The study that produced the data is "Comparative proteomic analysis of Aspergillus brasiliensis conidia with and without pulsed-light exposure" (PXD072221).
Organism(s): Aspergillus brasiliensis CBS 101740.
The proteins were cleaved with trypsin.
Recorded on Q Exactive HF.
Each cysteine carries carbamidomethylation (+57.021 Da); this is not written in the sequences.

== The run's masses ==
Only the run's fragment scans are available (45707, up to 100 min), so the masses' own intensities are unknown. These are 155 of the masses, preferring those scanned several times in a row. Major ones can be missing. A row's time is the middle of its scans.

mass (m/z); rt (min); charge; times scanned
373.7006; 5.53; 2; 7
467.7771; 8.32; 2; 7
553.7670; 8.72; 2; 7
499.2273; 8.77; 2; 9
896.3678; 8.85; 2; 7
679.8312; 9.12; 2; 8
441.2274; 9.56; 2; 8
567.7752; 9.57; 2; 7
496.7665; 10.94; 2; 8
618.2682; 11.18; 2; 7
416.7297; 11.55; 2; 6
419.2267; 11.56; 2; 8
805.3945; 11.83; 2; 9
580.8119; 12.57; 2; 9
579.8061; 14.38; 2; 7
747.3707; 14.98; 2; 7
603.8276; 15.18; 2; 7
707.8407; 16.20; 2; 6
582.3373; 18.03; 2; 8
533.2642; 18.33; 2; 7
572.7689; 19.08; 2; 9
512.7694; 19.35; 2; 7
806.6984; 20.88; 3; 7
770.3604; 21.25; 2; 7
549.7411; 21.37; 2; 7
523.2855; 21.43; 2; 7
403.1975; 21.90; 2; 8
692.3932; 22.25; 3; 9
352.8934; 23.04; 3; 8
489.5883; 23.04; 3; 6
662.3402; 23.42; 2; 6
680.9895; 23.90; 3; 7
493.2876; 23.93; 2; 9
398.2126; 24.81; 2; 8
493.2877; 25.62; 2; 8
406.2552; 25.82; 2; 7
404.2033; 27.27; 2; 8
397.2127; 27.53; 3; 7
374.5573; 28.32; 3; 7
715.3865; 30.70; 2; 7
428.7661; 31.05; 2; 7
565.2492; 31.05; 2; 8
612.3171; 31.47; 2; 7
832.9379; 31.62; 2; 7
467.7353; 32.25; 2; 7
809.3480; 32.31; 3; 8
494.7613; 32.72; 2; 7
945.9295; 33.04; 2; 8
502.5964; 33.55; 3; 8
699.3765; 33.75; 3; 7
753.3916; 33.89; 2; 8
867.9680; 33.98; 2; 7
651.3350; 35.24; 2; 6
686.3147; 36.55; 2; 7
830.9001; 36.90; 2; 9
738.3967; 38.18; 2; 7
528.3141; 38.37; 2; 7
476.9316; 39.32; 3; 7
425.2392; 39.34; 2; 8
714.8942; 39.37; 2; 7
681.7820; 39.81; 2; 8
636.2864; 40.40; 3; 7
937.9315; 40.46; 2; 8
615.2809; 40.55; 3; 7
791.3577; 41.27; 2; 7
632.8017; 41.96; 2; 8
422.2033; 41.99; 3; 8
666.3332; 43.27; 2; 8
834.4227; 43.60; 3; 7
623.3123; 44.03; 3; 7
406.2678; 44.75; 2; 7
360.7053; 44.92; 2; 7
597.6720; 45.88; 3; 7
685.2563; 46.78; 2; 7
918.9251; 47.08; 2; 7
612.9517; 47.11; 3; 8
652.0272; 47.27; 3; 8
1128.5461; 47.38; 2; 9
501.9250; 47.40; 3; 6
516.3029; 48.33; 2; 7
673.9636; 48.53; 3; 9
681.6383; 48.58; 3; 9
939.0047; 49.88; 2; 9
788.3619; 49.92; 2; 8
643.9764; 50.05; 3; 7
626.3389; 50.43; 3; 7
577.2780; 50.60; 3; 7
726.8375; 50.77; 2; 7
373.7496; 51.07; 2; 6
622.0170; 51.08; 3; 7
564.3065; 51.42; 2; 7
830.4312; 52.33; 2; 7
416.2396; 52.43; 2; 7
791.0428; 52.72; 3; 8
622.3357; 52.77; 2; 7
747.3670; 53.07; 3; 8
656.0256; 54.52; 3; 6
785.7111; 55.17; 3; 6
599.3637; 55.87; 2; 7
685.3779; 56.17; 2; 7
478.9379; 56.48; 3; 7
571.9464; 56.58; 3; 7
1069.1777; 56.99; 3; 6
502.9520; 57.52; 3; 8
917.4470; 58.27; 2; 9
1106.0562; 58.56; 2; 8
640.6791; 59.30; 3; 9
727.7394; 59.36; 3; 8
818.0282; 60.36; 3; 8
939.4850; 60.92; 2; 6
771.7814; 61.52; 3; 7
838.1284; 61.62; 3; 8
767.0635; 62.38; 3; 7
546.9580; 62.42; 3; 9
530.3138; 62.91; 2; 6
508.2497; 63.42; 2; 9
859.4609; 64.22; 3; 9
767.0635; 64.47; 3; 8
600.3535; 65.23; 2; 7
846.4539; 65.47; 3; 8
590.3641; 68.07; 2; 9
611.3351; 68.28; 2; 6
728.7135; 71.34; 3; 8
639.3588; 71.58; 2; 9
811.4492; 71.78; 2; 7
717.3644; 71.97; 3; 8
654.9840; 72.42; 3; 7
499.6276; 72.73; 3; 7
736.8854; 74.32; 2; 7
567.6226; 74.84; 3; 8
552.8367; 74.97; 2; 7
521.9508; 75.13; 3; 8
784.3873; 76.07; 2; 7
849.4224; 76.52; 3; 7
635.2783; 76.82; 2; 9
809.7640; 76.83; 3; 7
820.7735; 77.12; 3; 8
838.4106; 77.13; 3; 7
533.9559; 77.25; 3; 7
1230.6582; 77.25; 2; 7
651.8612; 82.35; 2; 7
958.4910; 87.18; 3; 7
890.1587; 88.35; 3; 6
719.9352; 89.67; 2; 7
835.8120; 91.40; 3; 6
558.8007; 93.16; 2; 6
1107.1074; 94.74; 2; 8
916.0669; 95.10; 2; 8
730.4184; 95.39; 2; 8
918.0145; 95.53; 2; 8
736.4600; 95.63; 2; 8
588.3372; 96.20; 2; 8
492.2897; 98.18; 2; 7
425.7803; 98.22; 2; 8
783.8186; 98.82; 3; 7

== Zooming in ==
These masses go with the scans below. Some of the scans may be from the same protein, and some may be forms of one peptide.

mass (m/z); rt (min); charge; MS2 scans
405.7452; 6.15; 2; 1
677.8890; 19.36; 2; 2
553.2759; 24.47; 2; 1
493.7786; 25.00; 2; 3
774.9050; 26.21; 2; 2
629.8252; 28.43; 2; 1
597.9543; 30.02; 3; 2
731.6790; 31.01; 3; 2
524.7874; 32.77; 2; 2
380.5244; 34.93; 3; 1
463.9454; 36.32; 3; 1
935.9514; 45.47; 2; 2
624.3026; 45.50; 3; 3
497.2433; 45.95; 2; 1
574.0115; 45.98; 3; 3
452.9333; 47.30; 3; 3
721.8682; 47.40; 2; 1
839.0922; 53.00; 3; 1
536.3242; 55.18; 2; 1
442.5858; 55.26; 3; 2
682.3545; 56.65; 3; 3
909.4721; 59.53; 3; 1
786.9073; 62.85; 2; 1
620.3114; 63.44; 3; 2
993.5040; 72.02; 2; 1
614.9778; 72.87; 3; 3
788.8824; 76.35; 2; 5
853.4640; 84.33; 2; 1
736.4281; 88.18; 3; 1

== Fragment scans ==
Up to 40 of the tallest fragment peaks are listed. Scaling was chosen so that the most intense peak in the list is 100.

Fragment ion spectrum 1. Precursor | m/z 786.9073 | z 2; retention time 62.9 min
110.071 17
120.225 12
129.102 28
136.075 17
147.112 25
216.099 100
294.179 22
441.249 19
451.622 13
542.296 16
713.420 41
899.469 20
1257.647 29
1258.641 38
Peptide matches:
* TNVPNFDAPLLENK at M+1	good
Protein: Actin cytoskeleton-regulatory complex protein PAN1 (ASPBRDRAFT_59463, A0A1L9U4R9)
Explained peaks:
y1-H2O: 129.102
y1: 147.112
b2: 216.099
y8-H2O++: 441.249
y6: 713.420
y8: 899.469
y11: 1257.647
y11 isotope: 1258.641

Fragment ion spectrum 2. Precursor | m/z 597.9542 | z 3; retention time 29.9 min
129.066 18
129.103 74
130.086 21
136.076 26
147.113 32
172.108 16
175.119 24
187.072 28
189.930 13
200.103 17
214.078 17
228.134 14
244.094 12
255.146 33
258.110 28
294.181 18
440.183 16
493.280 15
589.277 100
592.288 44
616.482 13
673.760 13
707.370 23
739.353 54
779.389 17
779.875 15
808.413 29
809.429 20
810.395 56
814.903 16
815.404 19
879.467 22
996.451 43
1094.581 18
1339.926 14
Peptide matches: unassigned

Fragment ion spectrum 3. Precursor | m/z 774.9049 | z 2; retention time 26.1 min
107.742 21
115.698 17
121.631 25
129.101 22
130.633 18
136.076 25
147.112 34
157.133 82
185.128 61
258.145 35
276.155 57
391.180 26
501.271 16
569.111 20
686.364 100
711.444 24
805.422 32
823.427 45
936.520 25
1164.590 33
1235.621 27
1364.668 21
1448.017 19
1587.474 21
Peptide matches:
* AIEANNIHPVVDEK	firm
Protein: Enoyl reductase (ER) domain-containing protein (ASPBRDRAFT_126966, A0A1L9UHT2)
Explained peaks:
y1-H2O: 129.101
y1: 147.112
a2: 157.133
b2: 185.128
y2-H2O: 258.145
y2: 276.155
y3: 391.180
y6: 686.364
y7-H2O: 805.422
y7: 823.427
y8: 936.520
y10: 1164.590
y11: 1235.621
y12: 1364.668

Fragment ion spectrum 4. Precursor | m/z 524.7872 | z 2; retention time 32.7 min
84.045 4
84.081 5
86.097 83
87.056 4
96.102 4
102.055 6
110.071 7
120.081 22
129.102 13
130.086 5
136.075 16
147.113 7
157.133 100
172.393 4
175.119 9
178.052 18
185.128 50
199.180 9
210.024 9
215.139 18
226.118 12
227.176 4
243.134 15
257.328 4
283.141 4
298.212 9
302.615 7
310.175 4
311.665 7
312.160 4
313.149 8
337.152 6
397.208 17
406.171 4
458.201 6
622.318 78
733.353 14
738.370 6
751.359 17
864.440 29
Peptide matches:
* ALLEPQSYK	firm
Protein: NmrA-like domain-containing protein (ASPBRDRAFT_36380, A0A1L9UZN0)
Explained peaks:
immonium E-H2O: 84.045
immonium K-NH3: 84.081
immonium L/I: 86.097
immonium E: 102.055
y1-H2O: 129.102
y1-NH3: 130.086
immonium Y: 136.075
y1: 147.113
a2: 157.133
b2: 185.128
LL-CO internal: 199.180
LE-CO internal: 215.139
PQ internal: 226.118
LL internal: 227.176
LE internal: 243.134
b3: 298.212
y2: 310.175
y5++: 311.665
PQS internal: 313.149
y3: 397.208
y5: 622.318
y6-H2O: 733.353
y6: 751.359
y7: 864.440

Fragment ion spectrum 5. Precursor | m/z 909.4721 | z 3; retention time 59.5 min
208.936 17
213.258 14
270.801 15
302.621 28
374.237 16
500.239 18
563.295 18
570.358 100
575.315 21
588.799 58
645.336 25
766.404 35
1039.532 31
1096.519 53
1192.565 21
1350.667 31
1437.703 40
Peptide matches:
* KLTPDNVGVDHIIEVGGSGTLNESFK	tentative
Protein: Enoyl reductase (ER) domain-containing protein (ASPBRDRAFT_126966, A0A1L9UHT2), if the peptide is right
Explained peaks:
b11++: 588.799
b12++: 645.336
b14++: 766.404
b10: 1039.532
y11: 1096.519
y14: 1437.703

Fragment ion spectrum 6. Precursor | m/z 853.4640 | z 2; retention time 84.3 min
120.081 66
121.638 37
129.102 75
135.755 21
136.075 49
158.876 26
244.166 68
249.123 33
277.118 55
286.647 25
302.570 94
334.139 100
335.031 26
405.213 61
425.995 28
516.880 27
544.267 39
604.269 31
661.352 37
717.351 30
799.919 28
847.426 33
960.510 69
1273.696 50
Peptide matches:
* FEGVISIIGFVGGADPK	good
Protein: Enoyl reductase (ER) domain-containing protein (ASPBRDRAFT_126966, A0A1L9UHT2)
Explained peaks:
immonium F: 120.081
y1-H2O: 129.102
y2: 244.166
a2: 249.123
b2: 277.118
b3: 334.139
y6: 544.267
y9: 847.426
y10: 960.510
y13: 1273.696

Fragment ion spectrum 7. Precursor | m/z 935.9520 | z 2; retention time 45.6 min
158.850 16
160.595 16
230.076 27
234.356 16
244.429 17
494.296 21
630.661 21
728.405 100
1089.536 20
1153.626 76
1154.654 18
Peptide matches:
* GGDASTDNPTNIPHFLSK	tentative
Protein: NmrA-like domain-containing protein (ASPBRDRAFT_36380, A0A1L9UZN0), if the peptide is right
Explained peaks:
b3: 230.076
y4: 494.296
y6: 728.405
y10: 1153.626

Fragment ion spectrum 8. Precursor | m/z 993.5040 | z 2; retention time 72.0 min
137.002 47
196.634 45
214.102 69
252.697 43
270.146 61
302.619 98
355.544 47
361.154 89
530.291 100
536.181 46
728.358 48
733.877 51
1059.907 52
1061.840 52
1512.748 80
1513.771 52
Peptide matches:
* SLCIPFDQPEGIVPGQTK	tentative
Protein: proline--tRNA ligase (ASPBRDRAFT_187593, A0A1L9U5D7), if the peptide is right
Explained peaks:
b3: 361.154
y5: 530.291
y14: 1512.748

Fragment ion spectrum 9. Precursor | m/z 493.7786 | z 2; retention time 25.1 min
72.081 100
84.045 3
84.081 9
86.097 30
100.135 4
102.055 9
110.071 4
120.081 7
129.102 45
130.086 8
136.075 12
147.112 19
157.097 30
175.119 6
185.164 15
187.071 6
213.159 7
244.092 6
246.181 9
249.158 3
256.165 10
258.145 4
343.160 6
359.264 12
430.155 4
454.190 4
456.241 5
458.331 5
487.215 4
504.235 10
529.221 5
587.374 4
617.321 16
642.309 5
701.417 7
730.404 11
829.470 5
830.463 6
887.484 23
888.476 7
Peptide matches:
* VGENEVLVK	firm
Protein: Enoyl reductase (ER) domain-containing protein (ASPBRDRAFT_126966, A0A1L9UHT2)
Explained peaks:
immonium V: 72.081
immonium E-H2O: 84.045
immonium K-NH3: 84.081
immonium L/I: 86.097
immonium E: 102.055
a2: 129.102
y1-NH3: 130.086
y1: 147.112
b2: 157.097
VL-CO internal: 185.164
GE internal: 187.071
VL internal: 213.159
EN internal: 244.092
y2: 246.181
a3: 258.145
NEV internal: 343.160
y3: 359.264
GENE internal: 430.155
NEVL internal: 456.241
y4: 458.331
b5: 529.221
y5: 587.374
y6: 701.417
y7: 830.463
y8: 887.484

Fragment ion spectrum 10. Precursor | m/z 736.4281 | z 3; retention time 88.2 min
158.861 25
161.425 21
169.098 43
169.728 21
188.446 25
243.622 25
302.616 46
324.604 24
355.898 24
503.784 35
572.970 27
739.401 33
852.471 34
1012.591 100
Peptide matches:
* APIQISELATAVPALLETIQK at M+1	tentative
Protein: proline--tRNA ligase (ASPBRDRAFT_187593, A0A1L9U5D7), if the peptide is right
Explained peaks:
b2: 169.098
b7: 739.401
b8: 852.471
y9: 1012.591

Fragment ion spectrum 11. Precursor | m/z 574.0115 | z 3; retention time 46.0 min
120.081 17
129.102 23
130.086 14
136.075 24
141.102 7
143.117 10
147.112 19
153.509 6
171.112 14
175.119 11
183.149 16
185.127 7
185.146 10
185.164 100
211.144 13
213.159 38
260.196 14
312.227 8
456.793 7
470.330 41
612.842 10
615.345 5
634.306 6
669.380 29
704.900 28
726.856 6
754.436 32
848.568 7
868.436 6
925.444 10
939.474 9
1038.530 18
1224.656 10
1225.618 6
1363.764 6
Peptide matches:
* LVVALCSEHKIPLIK	firm
Protein: 40S ribosomal protein S12 (ASPBRDRAFT_197296, A0A1L9UG09)
Explained peaks:
y1-H2O: 129.102
y1-NH3: 130.086
VA-CO internal: 143.117
y1: 147.112
VA internal: 171.112
IP-CO internal: 183.149
AL internal: 185.127
a2: 185.164
IP internal: 211.144
b2: 213.159
y2: 260.196
b3: 312.227
y4: 470.330
y10++: 612.842
y11++: 669.380
y12++: 704.900
y13++: 754.436
y7: 848.568

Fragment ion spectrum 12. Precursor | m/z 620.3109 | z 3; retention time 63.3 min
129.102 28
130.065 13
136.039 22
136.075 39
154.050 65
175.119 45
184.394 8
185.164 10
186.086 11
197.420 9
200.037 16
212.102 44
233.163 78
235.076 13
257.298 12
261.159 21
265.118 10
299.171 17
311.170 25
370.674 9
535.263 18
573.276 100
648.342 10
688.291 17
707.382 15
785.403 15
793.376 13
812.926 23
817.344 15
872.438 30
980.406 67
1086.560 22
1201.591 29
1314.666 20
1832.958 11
Peptide matches:
* SM(ox)PNVLDTLSHICTVR	firm
Protein: Enoyl reductase (ER) domain-containing protein (ASPBRDRAFT_126966, A0A1L9UHT2)
Explained peaks:
y1: 175.119
b2: 235.076
PNV internal: 311.170
y4: 535.263
y5: 648.342
y12++: 707.382
y6: 785.403
b14++: 793.376
y14++: 812.926
y7: 872.438
y9: 1086.560
y10: 1201.591
y11: 1314.666

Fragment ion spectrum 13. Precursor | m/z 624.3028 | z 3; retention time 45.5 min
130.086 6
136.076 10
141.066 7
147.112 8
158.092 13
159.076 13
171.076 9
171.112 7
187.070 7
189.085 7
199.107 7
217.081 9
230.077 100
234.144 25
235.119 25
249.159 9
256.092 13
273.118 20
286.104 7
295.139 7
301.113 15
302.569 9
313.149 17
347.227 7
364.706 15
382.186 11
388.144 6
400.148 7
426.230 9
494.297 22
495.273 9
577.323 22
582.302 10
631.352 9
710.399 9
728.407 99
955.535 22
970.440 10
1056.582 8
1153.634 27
Peptide matches:
* GGDASTDNPTNIPHFLSK	firm
Protein: NmrA-like domain-containing protein (ASPBRDRAFT_36380, A0A1L9UZN0)
Explained peaks:
y1-NH3: 130.086
AS-H2O internal: 141.066
y1: 147.112
AS internal: 159.076
ST-H2O internal: 171.076
PT-CO internal: 171.112
DA internal: 187.070
ST internal: 189.085
PT internal: 199.107
TD internal: 217.081
b3: 230.077
y2: 234.144
PH internal: 235.119
a4: 273.118
NPT-H2O internal: 295.139
b4: 301.113
NPT internal: 313.149
y3: 347.227
y6++: 364.706
PHF internal: 382.186
b5: 388.144
y4: 494.297
IPHF internal: 495.273
y10++: 577.323
PHFLS internal: 582.302
y5: 631.352
y6-H2O: 710.399
y6: 728.407
y8: 955.535
y9: 1056.582
y10: 1153.634

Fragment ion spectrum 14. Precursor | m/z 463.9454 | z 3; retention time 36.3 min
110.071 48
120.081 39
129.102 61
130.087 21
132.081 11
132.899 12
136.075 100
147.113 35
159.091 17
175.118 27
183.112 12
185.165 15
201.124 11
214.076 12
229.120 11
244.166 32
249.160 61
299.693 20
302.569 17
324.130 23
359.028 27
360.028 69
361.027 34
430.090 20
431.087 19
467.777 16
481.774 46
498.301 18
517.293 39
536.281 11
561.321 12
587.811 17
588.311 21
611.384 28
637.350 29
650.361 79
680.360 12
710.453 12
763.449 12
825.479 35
Peptide matches:
* LRDLLVDHALPK	firm
Protein: Enoyl reductase (ER) domain-containing protein (ASPBRDRAFT_71573, A0A1L9UUS3)
Explained peaks:
immonium H: 110.071
y1-H2O: 129.102
y1-NH3: 130.087
y1: 147.113
y2: 244.166
DHA internal: 324.130
b8++: 481.774
b4: 498.301
b9++: 517.293
b5: 611.384
y6: 680.360
b6: 710.453
b7: 825.479

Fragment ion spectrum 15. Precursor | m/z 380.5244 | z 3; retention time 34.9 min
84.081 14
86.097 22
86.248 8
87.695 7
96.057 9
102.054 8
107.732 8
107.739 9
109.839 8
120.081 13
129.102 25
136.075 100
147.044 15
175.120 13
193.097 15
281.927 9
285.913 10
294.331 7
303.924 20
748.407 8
Peptide matches: no peptide assigned

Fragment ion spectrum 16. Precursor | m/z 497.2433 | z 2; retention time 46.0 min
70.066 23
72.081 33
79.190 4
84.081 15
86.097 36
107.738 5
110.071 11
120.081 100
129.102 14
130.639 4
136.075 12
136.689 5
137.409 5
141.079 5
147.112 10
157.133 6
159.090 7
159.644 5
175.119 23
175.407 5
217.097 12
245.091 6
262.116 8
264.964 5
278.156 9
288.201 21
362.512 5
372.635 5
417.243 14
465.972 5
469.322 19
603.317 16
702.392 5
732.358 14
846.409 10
Peptide matches:
* FNEWELR	firm
Protein: proline--tRNA ligase (ASPBRDRAFT_187593, A0A1L9U5D7)
Explained peaks:
immonium L/I: 86.097
immonium F: 120.081
immonium W: 159.090
y1: 175.119
b2-NH3: 245.091
b2: 262.116
y2: 288.201
y3: 417.243
y4: 603.317
y5: 732.358
y6: 846.409

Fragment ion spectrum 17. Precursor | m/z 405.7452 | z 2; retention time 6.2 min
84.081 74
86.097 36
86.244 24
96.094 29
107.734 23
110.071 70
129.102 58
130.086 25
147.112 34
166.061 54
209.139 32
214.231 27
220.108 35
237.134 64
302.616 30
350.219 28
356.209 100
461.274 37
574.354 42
Peptide matches:
* VHLVQSK	good
Protein: cAMP-dependent protein kinase (ASPBRDRAFT_405588, A0A1L9UXK0)
Explained peaks:
immonium K-NH3: 84.081
immonium L/I: 86.097
immonium H: 110.071
y1-H2O: 129.102
y1-NH3: 130.086
y1: 147.112
a2: 209.139
b2: 237.134
b3: 350.219
y6++: 356.209
y4: 461.274
y5: 574.354

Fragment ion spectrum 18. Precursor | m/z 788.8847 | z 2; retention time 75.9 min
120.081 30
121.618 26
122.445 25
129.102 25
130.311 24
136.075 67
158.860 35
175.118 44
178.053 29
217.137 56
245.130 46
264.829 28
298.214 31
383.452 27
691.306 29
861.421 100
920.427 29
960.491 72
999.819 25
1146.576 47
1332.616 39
Peptide matches:
* MLGEWVGLCQLDR	firm
Protein: 40S ribosomal protein S12 (ASPBRDRAFT_197296, A0A1L9UG09)
Explained peaks:
y1: 175.118
a2: 217.137
b2: 245.130
y5: 691.306
y7: 861.421
y8: 960.491
y9: 1146.576
y11: 1332.616

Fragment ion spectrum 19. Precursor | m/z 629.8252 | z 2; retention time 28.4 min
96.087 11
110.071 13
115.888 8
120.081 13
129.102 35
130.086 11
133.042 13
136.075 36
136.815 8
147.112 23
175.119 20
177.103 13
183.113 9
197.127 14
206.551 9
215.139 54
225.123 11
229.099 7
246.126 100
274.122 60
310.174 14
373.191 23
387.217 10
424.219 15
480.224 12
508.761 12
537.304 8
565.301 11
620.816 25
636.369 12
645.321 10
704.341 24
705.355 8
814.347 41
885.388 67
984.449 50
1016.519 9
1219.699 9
Peptide matches:
* ELGADHVINYK	firm
Protein: Enoyl reductase (ER) domain-containing protein (ASPBRDRAFT_126966, A0A1L9UHT2)
Explained peaks:
immonium H: 110.071
y1-H2O: 129.102
y1-NH3: 130.086
immonium Y: 136.075
y1: 147.112
a2: 215.139
b2-H2O: 225.123
y2: 310.174
y6++: 387.217
y3: 424.219
y9++: 508.761
y4: 537.304
y10++: 565.301
precursor-H2O++: 620.816
y5: 636.369
b7-H2O: 704.341
y9: 1016.519
Probably mixed in: CLVAGTSAYCR, 2+, precursor 629.29. Ions: y1 175.119, b2 274.122, b3 373.191, y7 814.347, y8 885.388, y9 984.449

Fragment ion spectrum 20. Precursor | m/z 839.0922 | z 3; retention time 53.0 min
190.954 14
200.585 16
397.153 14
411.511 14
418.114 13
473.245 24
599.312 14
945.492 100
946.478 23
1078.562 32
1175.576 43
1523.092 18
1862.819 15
Peptide matches: none found

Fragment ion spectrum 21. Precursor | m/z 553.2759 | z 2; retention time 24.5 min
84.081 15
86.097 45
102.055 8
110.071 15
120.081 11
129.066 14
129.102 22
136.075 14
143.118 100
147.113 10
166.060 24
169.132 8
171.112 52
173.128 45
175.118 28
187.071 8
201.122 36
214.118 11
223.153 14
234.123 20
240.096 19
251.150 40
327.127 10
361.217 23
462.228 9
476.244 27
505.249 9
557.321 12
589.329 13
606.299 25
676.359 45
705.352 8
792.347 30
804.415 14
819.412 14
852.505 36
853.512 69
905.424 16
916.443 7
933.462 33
Peptide matches:
* SLLSQDAESR	good
Protein: Actin cytoskeleton-regulatory complex protein PAN1 (ASPBRDRAFT_59463, A0A1L9U4R9)
Explained peaks:
immonium L/I: 86.097
immonium E: 102.055
a2: 173.128
y1: 175.118
b2: 201.122
y4: 462.228
y7: 792.347
y8: 905.424

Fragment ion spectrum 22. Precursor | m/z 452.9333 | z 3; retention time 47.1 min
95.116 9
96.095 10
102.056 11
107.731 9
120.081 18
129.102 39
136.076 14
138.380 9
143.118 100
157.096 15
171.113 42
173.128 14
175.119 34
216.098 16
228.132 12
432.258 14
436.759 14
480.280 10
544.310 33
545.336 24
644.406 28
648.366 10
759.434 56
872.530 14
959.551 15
Peptide matches:
* GIVGASLDVIKER	firm
Protein: Large ribosomal subunit protein eL24-related N-terminal domain-containing protein (ASPBRDRAFT_56740, A0A1L9UEA9)
Explained peaks:
immonium E: 102.056
VG-CO internal: 129.102
a2: 143.118
VG internal: 157.096
b2: 171.113
y1: 175.119
GAS internal: 216.098
y3: 432.258
y7++: 436.759
y8++: 480.280
y10++: 544.310
y4: 545.336
y5: 644.406
y6: 759.434
y7: 872.530
y8: 959.551

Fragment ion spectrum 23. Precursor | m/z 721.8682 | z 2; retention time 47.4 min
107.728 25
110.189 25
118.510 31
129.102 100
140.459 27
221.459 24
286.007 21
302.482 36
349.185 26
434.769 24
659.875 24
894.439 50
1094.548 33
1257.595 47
Peptide matches:
* GKYSLDDFTLQR	good
Protein: cAMP-dependent protein kinase (ASPBRDRAFT_405588, A0A1L9UXK0)
Explained peaks:
b3: 349.185
y7: 894.439
y9: 1094.548
y10: 1257.595

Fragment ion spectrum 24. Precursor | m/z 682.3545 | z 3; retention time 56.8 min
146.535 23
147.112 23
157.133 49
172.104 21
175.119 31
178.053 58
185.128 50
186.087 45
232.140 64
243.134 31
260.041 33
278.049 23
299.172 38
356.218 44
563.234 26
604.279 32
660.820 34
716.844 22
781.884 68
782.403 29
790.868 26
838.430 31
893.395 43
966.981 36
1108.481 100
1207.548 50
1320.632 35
Peptide matches:
* IAGQLLEIVSQSKDESDGR	firm
Protein: MIF4G domain-containing protein (ASPBRDRAFT_195873, A0A1L9UJ41)
Explained peaks:
a2: 157.133
y1: 175.119
b2: 185.128
GQ internal: 186.087
y2: 232.140
LE internal: 243.134
GQL internal: 299.172
LLE internal: 356.218
y5: 563.234
y11++: 604.279
y12++: 660.820
y14++: 781.884
y15++: 838.430
y8: 893.395
y10: 1108.481
y11: 1207.548
y12: 1320.632

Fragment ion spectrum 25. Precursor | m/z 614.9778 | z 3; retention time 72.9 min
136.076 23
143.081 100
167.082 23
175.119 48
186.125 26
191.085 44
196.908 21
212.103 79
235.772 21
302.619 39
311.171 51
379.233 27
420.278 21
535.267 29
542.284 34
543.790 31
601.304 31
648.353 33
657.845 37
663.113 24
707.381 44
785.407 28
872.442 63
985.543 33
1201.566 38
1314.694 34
Compared with scan 12, this peptide measures about 16.00 Da lighter. Shared peaks include scan 12's y1, y4, y5, y6, y7, y11 and y12++.
Peptide matches:
* SMPNVLDTLSHICTVR	firm
Protein: Enoyl reductase (ER) domain-containing protein (ASPBRDRAFT_126966, A0A1L9UHT2)
Explained peaks:
y1: 175.119
a2: 191.085
PN internal: 212.103
PNV internal: 311.171
y4: 535.267
y9++: 543.790
y10++: 601.304
y5: 648.353
y11++: 657.845
y12++: 707.381
y6: 785.407
y7: 872.442
y11: 1314.694

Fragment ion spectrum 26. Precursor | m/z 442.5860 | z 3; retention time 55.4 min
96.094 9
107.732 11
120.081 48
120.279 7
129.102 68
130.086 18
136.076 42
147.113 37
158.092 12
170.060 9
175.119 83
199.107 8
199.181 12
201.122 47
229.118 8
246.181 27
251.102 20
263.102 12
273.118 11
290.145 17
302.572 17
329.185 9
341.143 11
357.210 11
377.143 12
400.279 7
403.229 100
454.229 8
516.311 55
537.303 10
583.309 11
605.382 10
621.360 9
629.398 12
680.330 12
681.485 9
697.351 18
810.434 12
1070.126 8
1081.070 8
Peptide matches:
* DLKPENLLLDR	firm
Protein: cAMP-dependent protein kinase (ASPBRDRAFT_405588, A0A1L9UXK0)
Explained peaks:
y1-NH3: 158.092
y1: 175.119
a2: 201.122
b2: 229.118
y2-NH3: 273.118
y2: 290.145
PEN internal: 341.143
b3: 357.210
y3: 403.229
PENL internal: 454.229
y4: 516.311
b5: 583.309
y5: 629.398
b6-NH3: 680.330
b6: 697.351
b7: 810.434

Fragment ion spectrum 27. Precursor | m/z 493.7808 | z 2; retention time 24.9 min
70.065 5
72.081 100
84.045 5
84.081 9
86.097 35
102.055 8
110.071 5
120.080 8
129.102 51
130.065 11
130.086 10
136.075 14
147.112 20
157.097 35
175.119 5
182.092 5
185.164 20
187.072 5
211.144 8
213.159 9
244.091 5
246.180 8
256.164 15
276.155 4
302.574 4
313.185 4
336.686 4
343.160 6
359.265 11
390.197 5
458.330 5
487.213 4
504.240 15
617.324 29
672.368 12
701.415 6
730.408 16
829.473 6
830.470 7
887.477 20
The same precursor as scan 9 and at about the same time. The peaks in common include scan 9's b2, y1, y2, y3, y4, y6, y7 and y8.
Peptide matches:
* VGENEVLVK	firm
Protein: Enoyl reductase (ER) domain-containing protein (ASPBRDRAFT_126966, A0A1L9UHT2)
Explained peaks:
immonium V: 72.081
immonium E-H2O: 84.045
immonium K-NH3: 84.081
immonium L/I: 86.097
immonium E: 102.055
a2: 129.102
y1-NH3: 130.086
y1: 147.112
b2: 157.097
VL-CO internal: 185.164
GE internal: 187.072
VL internal: 213.159
EN internal: 244.091
y2: 246.180
NEV internal: 343.160
y3: 359.265
y4: 458.330
y6: 701.415
y7: 830.470
y8: 887.477

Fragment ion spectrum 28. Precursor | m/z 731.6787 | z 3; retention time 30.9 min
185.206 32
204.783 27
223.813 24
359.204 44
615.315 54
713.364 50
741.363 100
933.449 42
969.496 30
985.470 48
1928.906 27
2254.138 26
Peptide matches:
* NSSRPGAAPFQM(ox)GNFGQAPSR	good
Protein: MIF4G domain-containing protein (ASPBRDRAFT_195873, A0A1L9UJ41)
Explained peaks:
y3: 359.204
y6: 615.315
a8: 713.364
b8: 741.363
y9: 933.449
b10: 985.470

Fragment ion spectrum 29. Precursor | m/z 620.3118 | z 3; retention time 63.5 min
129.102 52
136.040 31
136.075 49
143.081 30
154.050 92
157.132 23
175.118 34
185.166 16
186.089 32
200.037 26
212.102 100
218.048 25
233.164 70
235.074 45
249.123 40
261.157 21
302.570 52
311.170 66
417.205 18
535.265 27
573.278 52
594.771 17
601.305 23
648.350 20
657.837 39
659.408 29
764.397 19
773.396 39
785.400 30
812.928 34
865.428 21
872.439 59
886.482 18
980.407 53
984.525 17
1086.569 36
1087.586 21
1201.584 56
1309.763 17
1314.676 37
Same precursor as scan 12 and at about the same time. Shared peaks include that scan's y4, y5, y6, y7, y9, y10, y11 and y14++.
Peptide matches:
* SM(ox)PNVLDTLSHICTVR	firm
Protein: Enoyl reductase (ER) domain-containing protein (ASPBRDRAFT_126966, A0A1L9UHT2)
Explained peaks:
y1: 175.118
b2: 235.074
PNV internal: 311.170
y4: 535.265
y10++: 601.305
y5: 648.350
y11++: 657.837
y13++: 764.397
y6: 785.400
y14++: 812.928
y7: 872.439
y9: 1086.569
y10: 1201.584
y11: 1314.676

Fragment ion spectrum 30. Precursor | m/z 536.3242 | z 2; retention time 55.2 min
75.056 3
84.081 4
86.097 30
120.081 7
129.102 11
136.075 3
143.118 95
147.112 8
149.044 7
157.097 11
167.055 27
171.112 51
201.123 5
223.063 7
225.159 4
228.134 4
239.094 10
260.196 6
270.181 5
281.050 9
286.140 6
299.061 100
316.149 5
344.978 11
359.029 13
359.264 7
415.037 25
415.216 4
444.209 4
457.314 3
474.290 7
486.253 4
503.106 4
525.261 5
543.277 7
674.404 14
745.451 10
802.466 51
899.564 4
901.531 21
Relative to scan 22, this peptide measures about 285.14 Da lighter. Shared peaks include scan 22's b2. Shifted by that mass: scan 22's y3 to 147.112 (y1 here), y4 to 260.196 (y2 here), y5 to 359.264 (y3 here), y6 to 474.290 (y4 here), y8 to 674.404 (y6 here).
Peptide matches:
* GIVGASLDVIK	firm
Protein: Large ribosomal subunit protein eL24-related N-terminal domain-containing protein (ASPBRDRAFT_56740, A0A1L9UEA9)
Explained peaks:
immonium K-NH3: 84.081
immonium L/I: 86.097
y1-H2O: 129.102
a2: 143.118
y1: 147.112
VG internal: 157.097
b2: 171.112
SL internal: 201.123
VGA internal: 228.134
y2: 260.196
b3: 270.181
SLD internal: 316.149
y3: 359.264
SLDV internal: 415.216
y4: 474.290
y6: 674.404
y7: 745.451
y8: 802.466
y9: 901.531

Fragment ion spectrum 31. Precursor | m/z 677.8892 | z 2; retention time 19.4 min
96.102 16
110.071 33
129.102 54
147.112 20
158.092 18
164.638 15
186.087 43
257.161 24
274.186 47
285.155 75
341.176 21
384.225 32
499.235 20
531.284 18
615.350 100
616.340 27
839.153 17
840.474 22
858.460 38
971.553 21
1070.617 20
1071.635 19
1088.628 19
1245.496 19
Peptide matches:
* NAVVIKDPGSGAVK	good
Protein: MIF4G domain-containing protein (ASPBRDRAFT_195873, A0A1L9UJ41)
Explained peaks:
y1-H2O: 129.102
y1: 147.112
a2: 158.092
b2: 186.087
a3: 257.161
b3: 285.155
b4: 384.225
y7: 615.350
y9: 858.460
y10: 971.553
y11: 1070.617

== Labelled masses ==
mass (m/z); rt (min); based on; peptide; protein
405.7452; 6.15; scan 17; VHLVQSK; cAMP-dependent protein kinase (A0A1L9UXK0)
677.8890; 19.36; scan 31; NAVVIKDPGSGAVK; MIF4G domain-containing protein (A0A1L9UJ41)
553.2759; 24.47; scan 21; SLLSQDAESR; Actin cytoskeleton-regulatory complex protein PAN1 (A0A1L9U4R9)
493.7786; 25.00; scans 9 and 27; VGENEVLVK; Enoyl reductase (ER) domain-containing protein (A0A1L9UHT2)
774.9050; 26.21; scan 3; AIEANNIHPVVDEK; Enoyl reductase (ER) domain-containing protein (A0A1L9UHT2)
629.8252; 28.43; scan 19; ELGADHVINYK; Enoyl reductase (ER) domain-containing protein (A0A1L9UHT2)
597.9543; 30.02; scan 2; unlabelled; -
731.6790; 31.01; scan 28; NSSRPGAAPFQM(ox)GNFGQAPSR; MIF4G domain-containing protein (A0A1L9UJ41)
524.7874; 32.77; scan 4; ALLEPQSYK; NmrA-like domain-containing protein (A0A1L9UZN0)
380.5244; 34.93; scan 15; unlabelled; -
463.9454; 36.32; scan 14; LRDLLVDHALPK; Enoyl reductase (ER) domain-containing protein (A0A1L9UUS3)
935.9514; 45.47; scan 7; GGDASTDNPTNIPHFLSK (uncertain); NmrA-like domain-containing protein (A0A1L9UZN0), if the peptide is right
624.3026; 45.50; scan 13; GGDASTDNPTNIPHFLSK; NmrA-like domain-containing protein (A0A1L9UZN0)
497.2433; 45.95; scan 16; FNEWELR; proline--tRNA ligase (A0A1L9U5D7)
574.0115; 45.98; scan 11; LVVALCSEHKIPLIK; 40S ribosomal protein S12 (A0A1L9UG09)
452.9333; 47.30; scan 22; GIVGASLDVIKER; Large ribosomal subunit protein eL24-related N-terminal domain-containing protein (A0A1L9UEA9)
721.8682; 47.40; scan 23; GKYSLDDFTLQR; cAMP-dependent protein kinase (A0A1L9UXK0)
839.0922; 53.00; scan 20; unlabelled; -
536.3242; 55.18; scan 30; GIVGASLDVIK; Large ribosomal subunit protein eL24-related N-terminal domain-containing protein (A0A1L9UEA9)
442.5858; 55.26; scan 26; DLKPENLLLDR; cAMP-dependent protein kinase (A0A1L9UXK0)
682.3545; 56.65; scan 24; IAGQLLEIVSQSKDESDGR; MIF4G domain-containing protein (A0A1L9UJ41)
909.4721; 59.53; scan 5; KLTPDNVGVDHIIEVGGSGTLNESFK (uncertain); Enoyl reductase (ER) domain-containing protein (A0A1L9UHT2), if the peptide is right
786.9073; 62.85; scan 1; TNVPNFDAPLLENK at M+1; Actin cytoskeleton-regulatory complex protein PAN1 (A0A1L9U4R9)
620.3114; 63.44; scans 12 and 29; SM(ox)PNVLDTLSHICTVR; Enoyl reductase (ER) domain-containing protein (A0A1L9UHT2)
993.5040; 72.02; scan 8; SLCIPFDQPEGIVPGQTK (uncertain); proline--tRNA ligase (A0A1L9U5D7), if the peptide is right
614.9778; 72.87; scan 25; SMPNVLDTLSHICTVR; Enoyl reductase (ER) domain-containing protein (A0A1L9UHT2)
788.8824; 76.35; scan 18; MLGEWVGLCQLDR; 40S ribosomal protein S12 (A0A1L9UG09)
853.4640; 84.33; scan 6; FEGVISIIGFVGGADPK; Enoyl reductase (ER) domain-containing protein (A0A1L9UHT2)
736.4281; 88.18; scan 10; APIQISELATAVPALLETIQK at M+1 (uncertain); proline--tRNA ligase (A0A1L9U5D7), if the peptide is right

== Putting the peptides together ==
- Scans 1 and 21: 2 peptides of Actin cytoskeleton-regulatory complex protein PAN1 (ASPBRDRAFT_59463, A0A1L9U4R9). These scans cover residues 278-291 and 559-568 of its 1470 residues.
- Scans 3, 6, 9, 12, 19, 25, 27 and 29: 5 peptides of Enoyl reductase (ER) domain-containing protein (ASPBRDRAFT_126966, A0A1L9UHT2). These scans cover residues 31-39, 208-218, 258-290 and 306-319 of its 347 residues. Scan 5 may belong here too.
- Scans 4 and 13: 2 peptides of NmrA-like domain-containing protein (ASPBRDRAFT_36380, A0A1L9UZN0). These scans cover residues 37-54 and 121-129 of its 217 residues. Scan 7 may belong here too.
- Scans 11 and 18: 2 peptides of 40S ribosomal protein S12 (ASPBRDRAFT_197296, A0A1L9UG09). These scans cover residues 1375-1389 and 1395-1407 of its 1443 residues.
- Scans 17, 23 and 26: 3 peptides of cAMP-dependent protein kinase (ASPBRDRAFT_405588, A0A1L9UXK0). These scans cover residues 160-171, 181-187 and 290-300 of its 478 residues.
- Scans 22 and 30: 2 peptides of Large ribosomal subunit protein eL24-related N-terminal domain-containing protein (ASPBRDRAFT_56740, A0A1L9UEA9). These scans cover residues 461-473 of its 539 residues.
- Scans 24, 28 and 31: 3 peptides of MIF4G domain-containing protein (ASPBRDRAFT_195873, A0A1L9UJ41). These scans cover residues 548-561, 954-974 and 1129-1147 of its 1542 residues.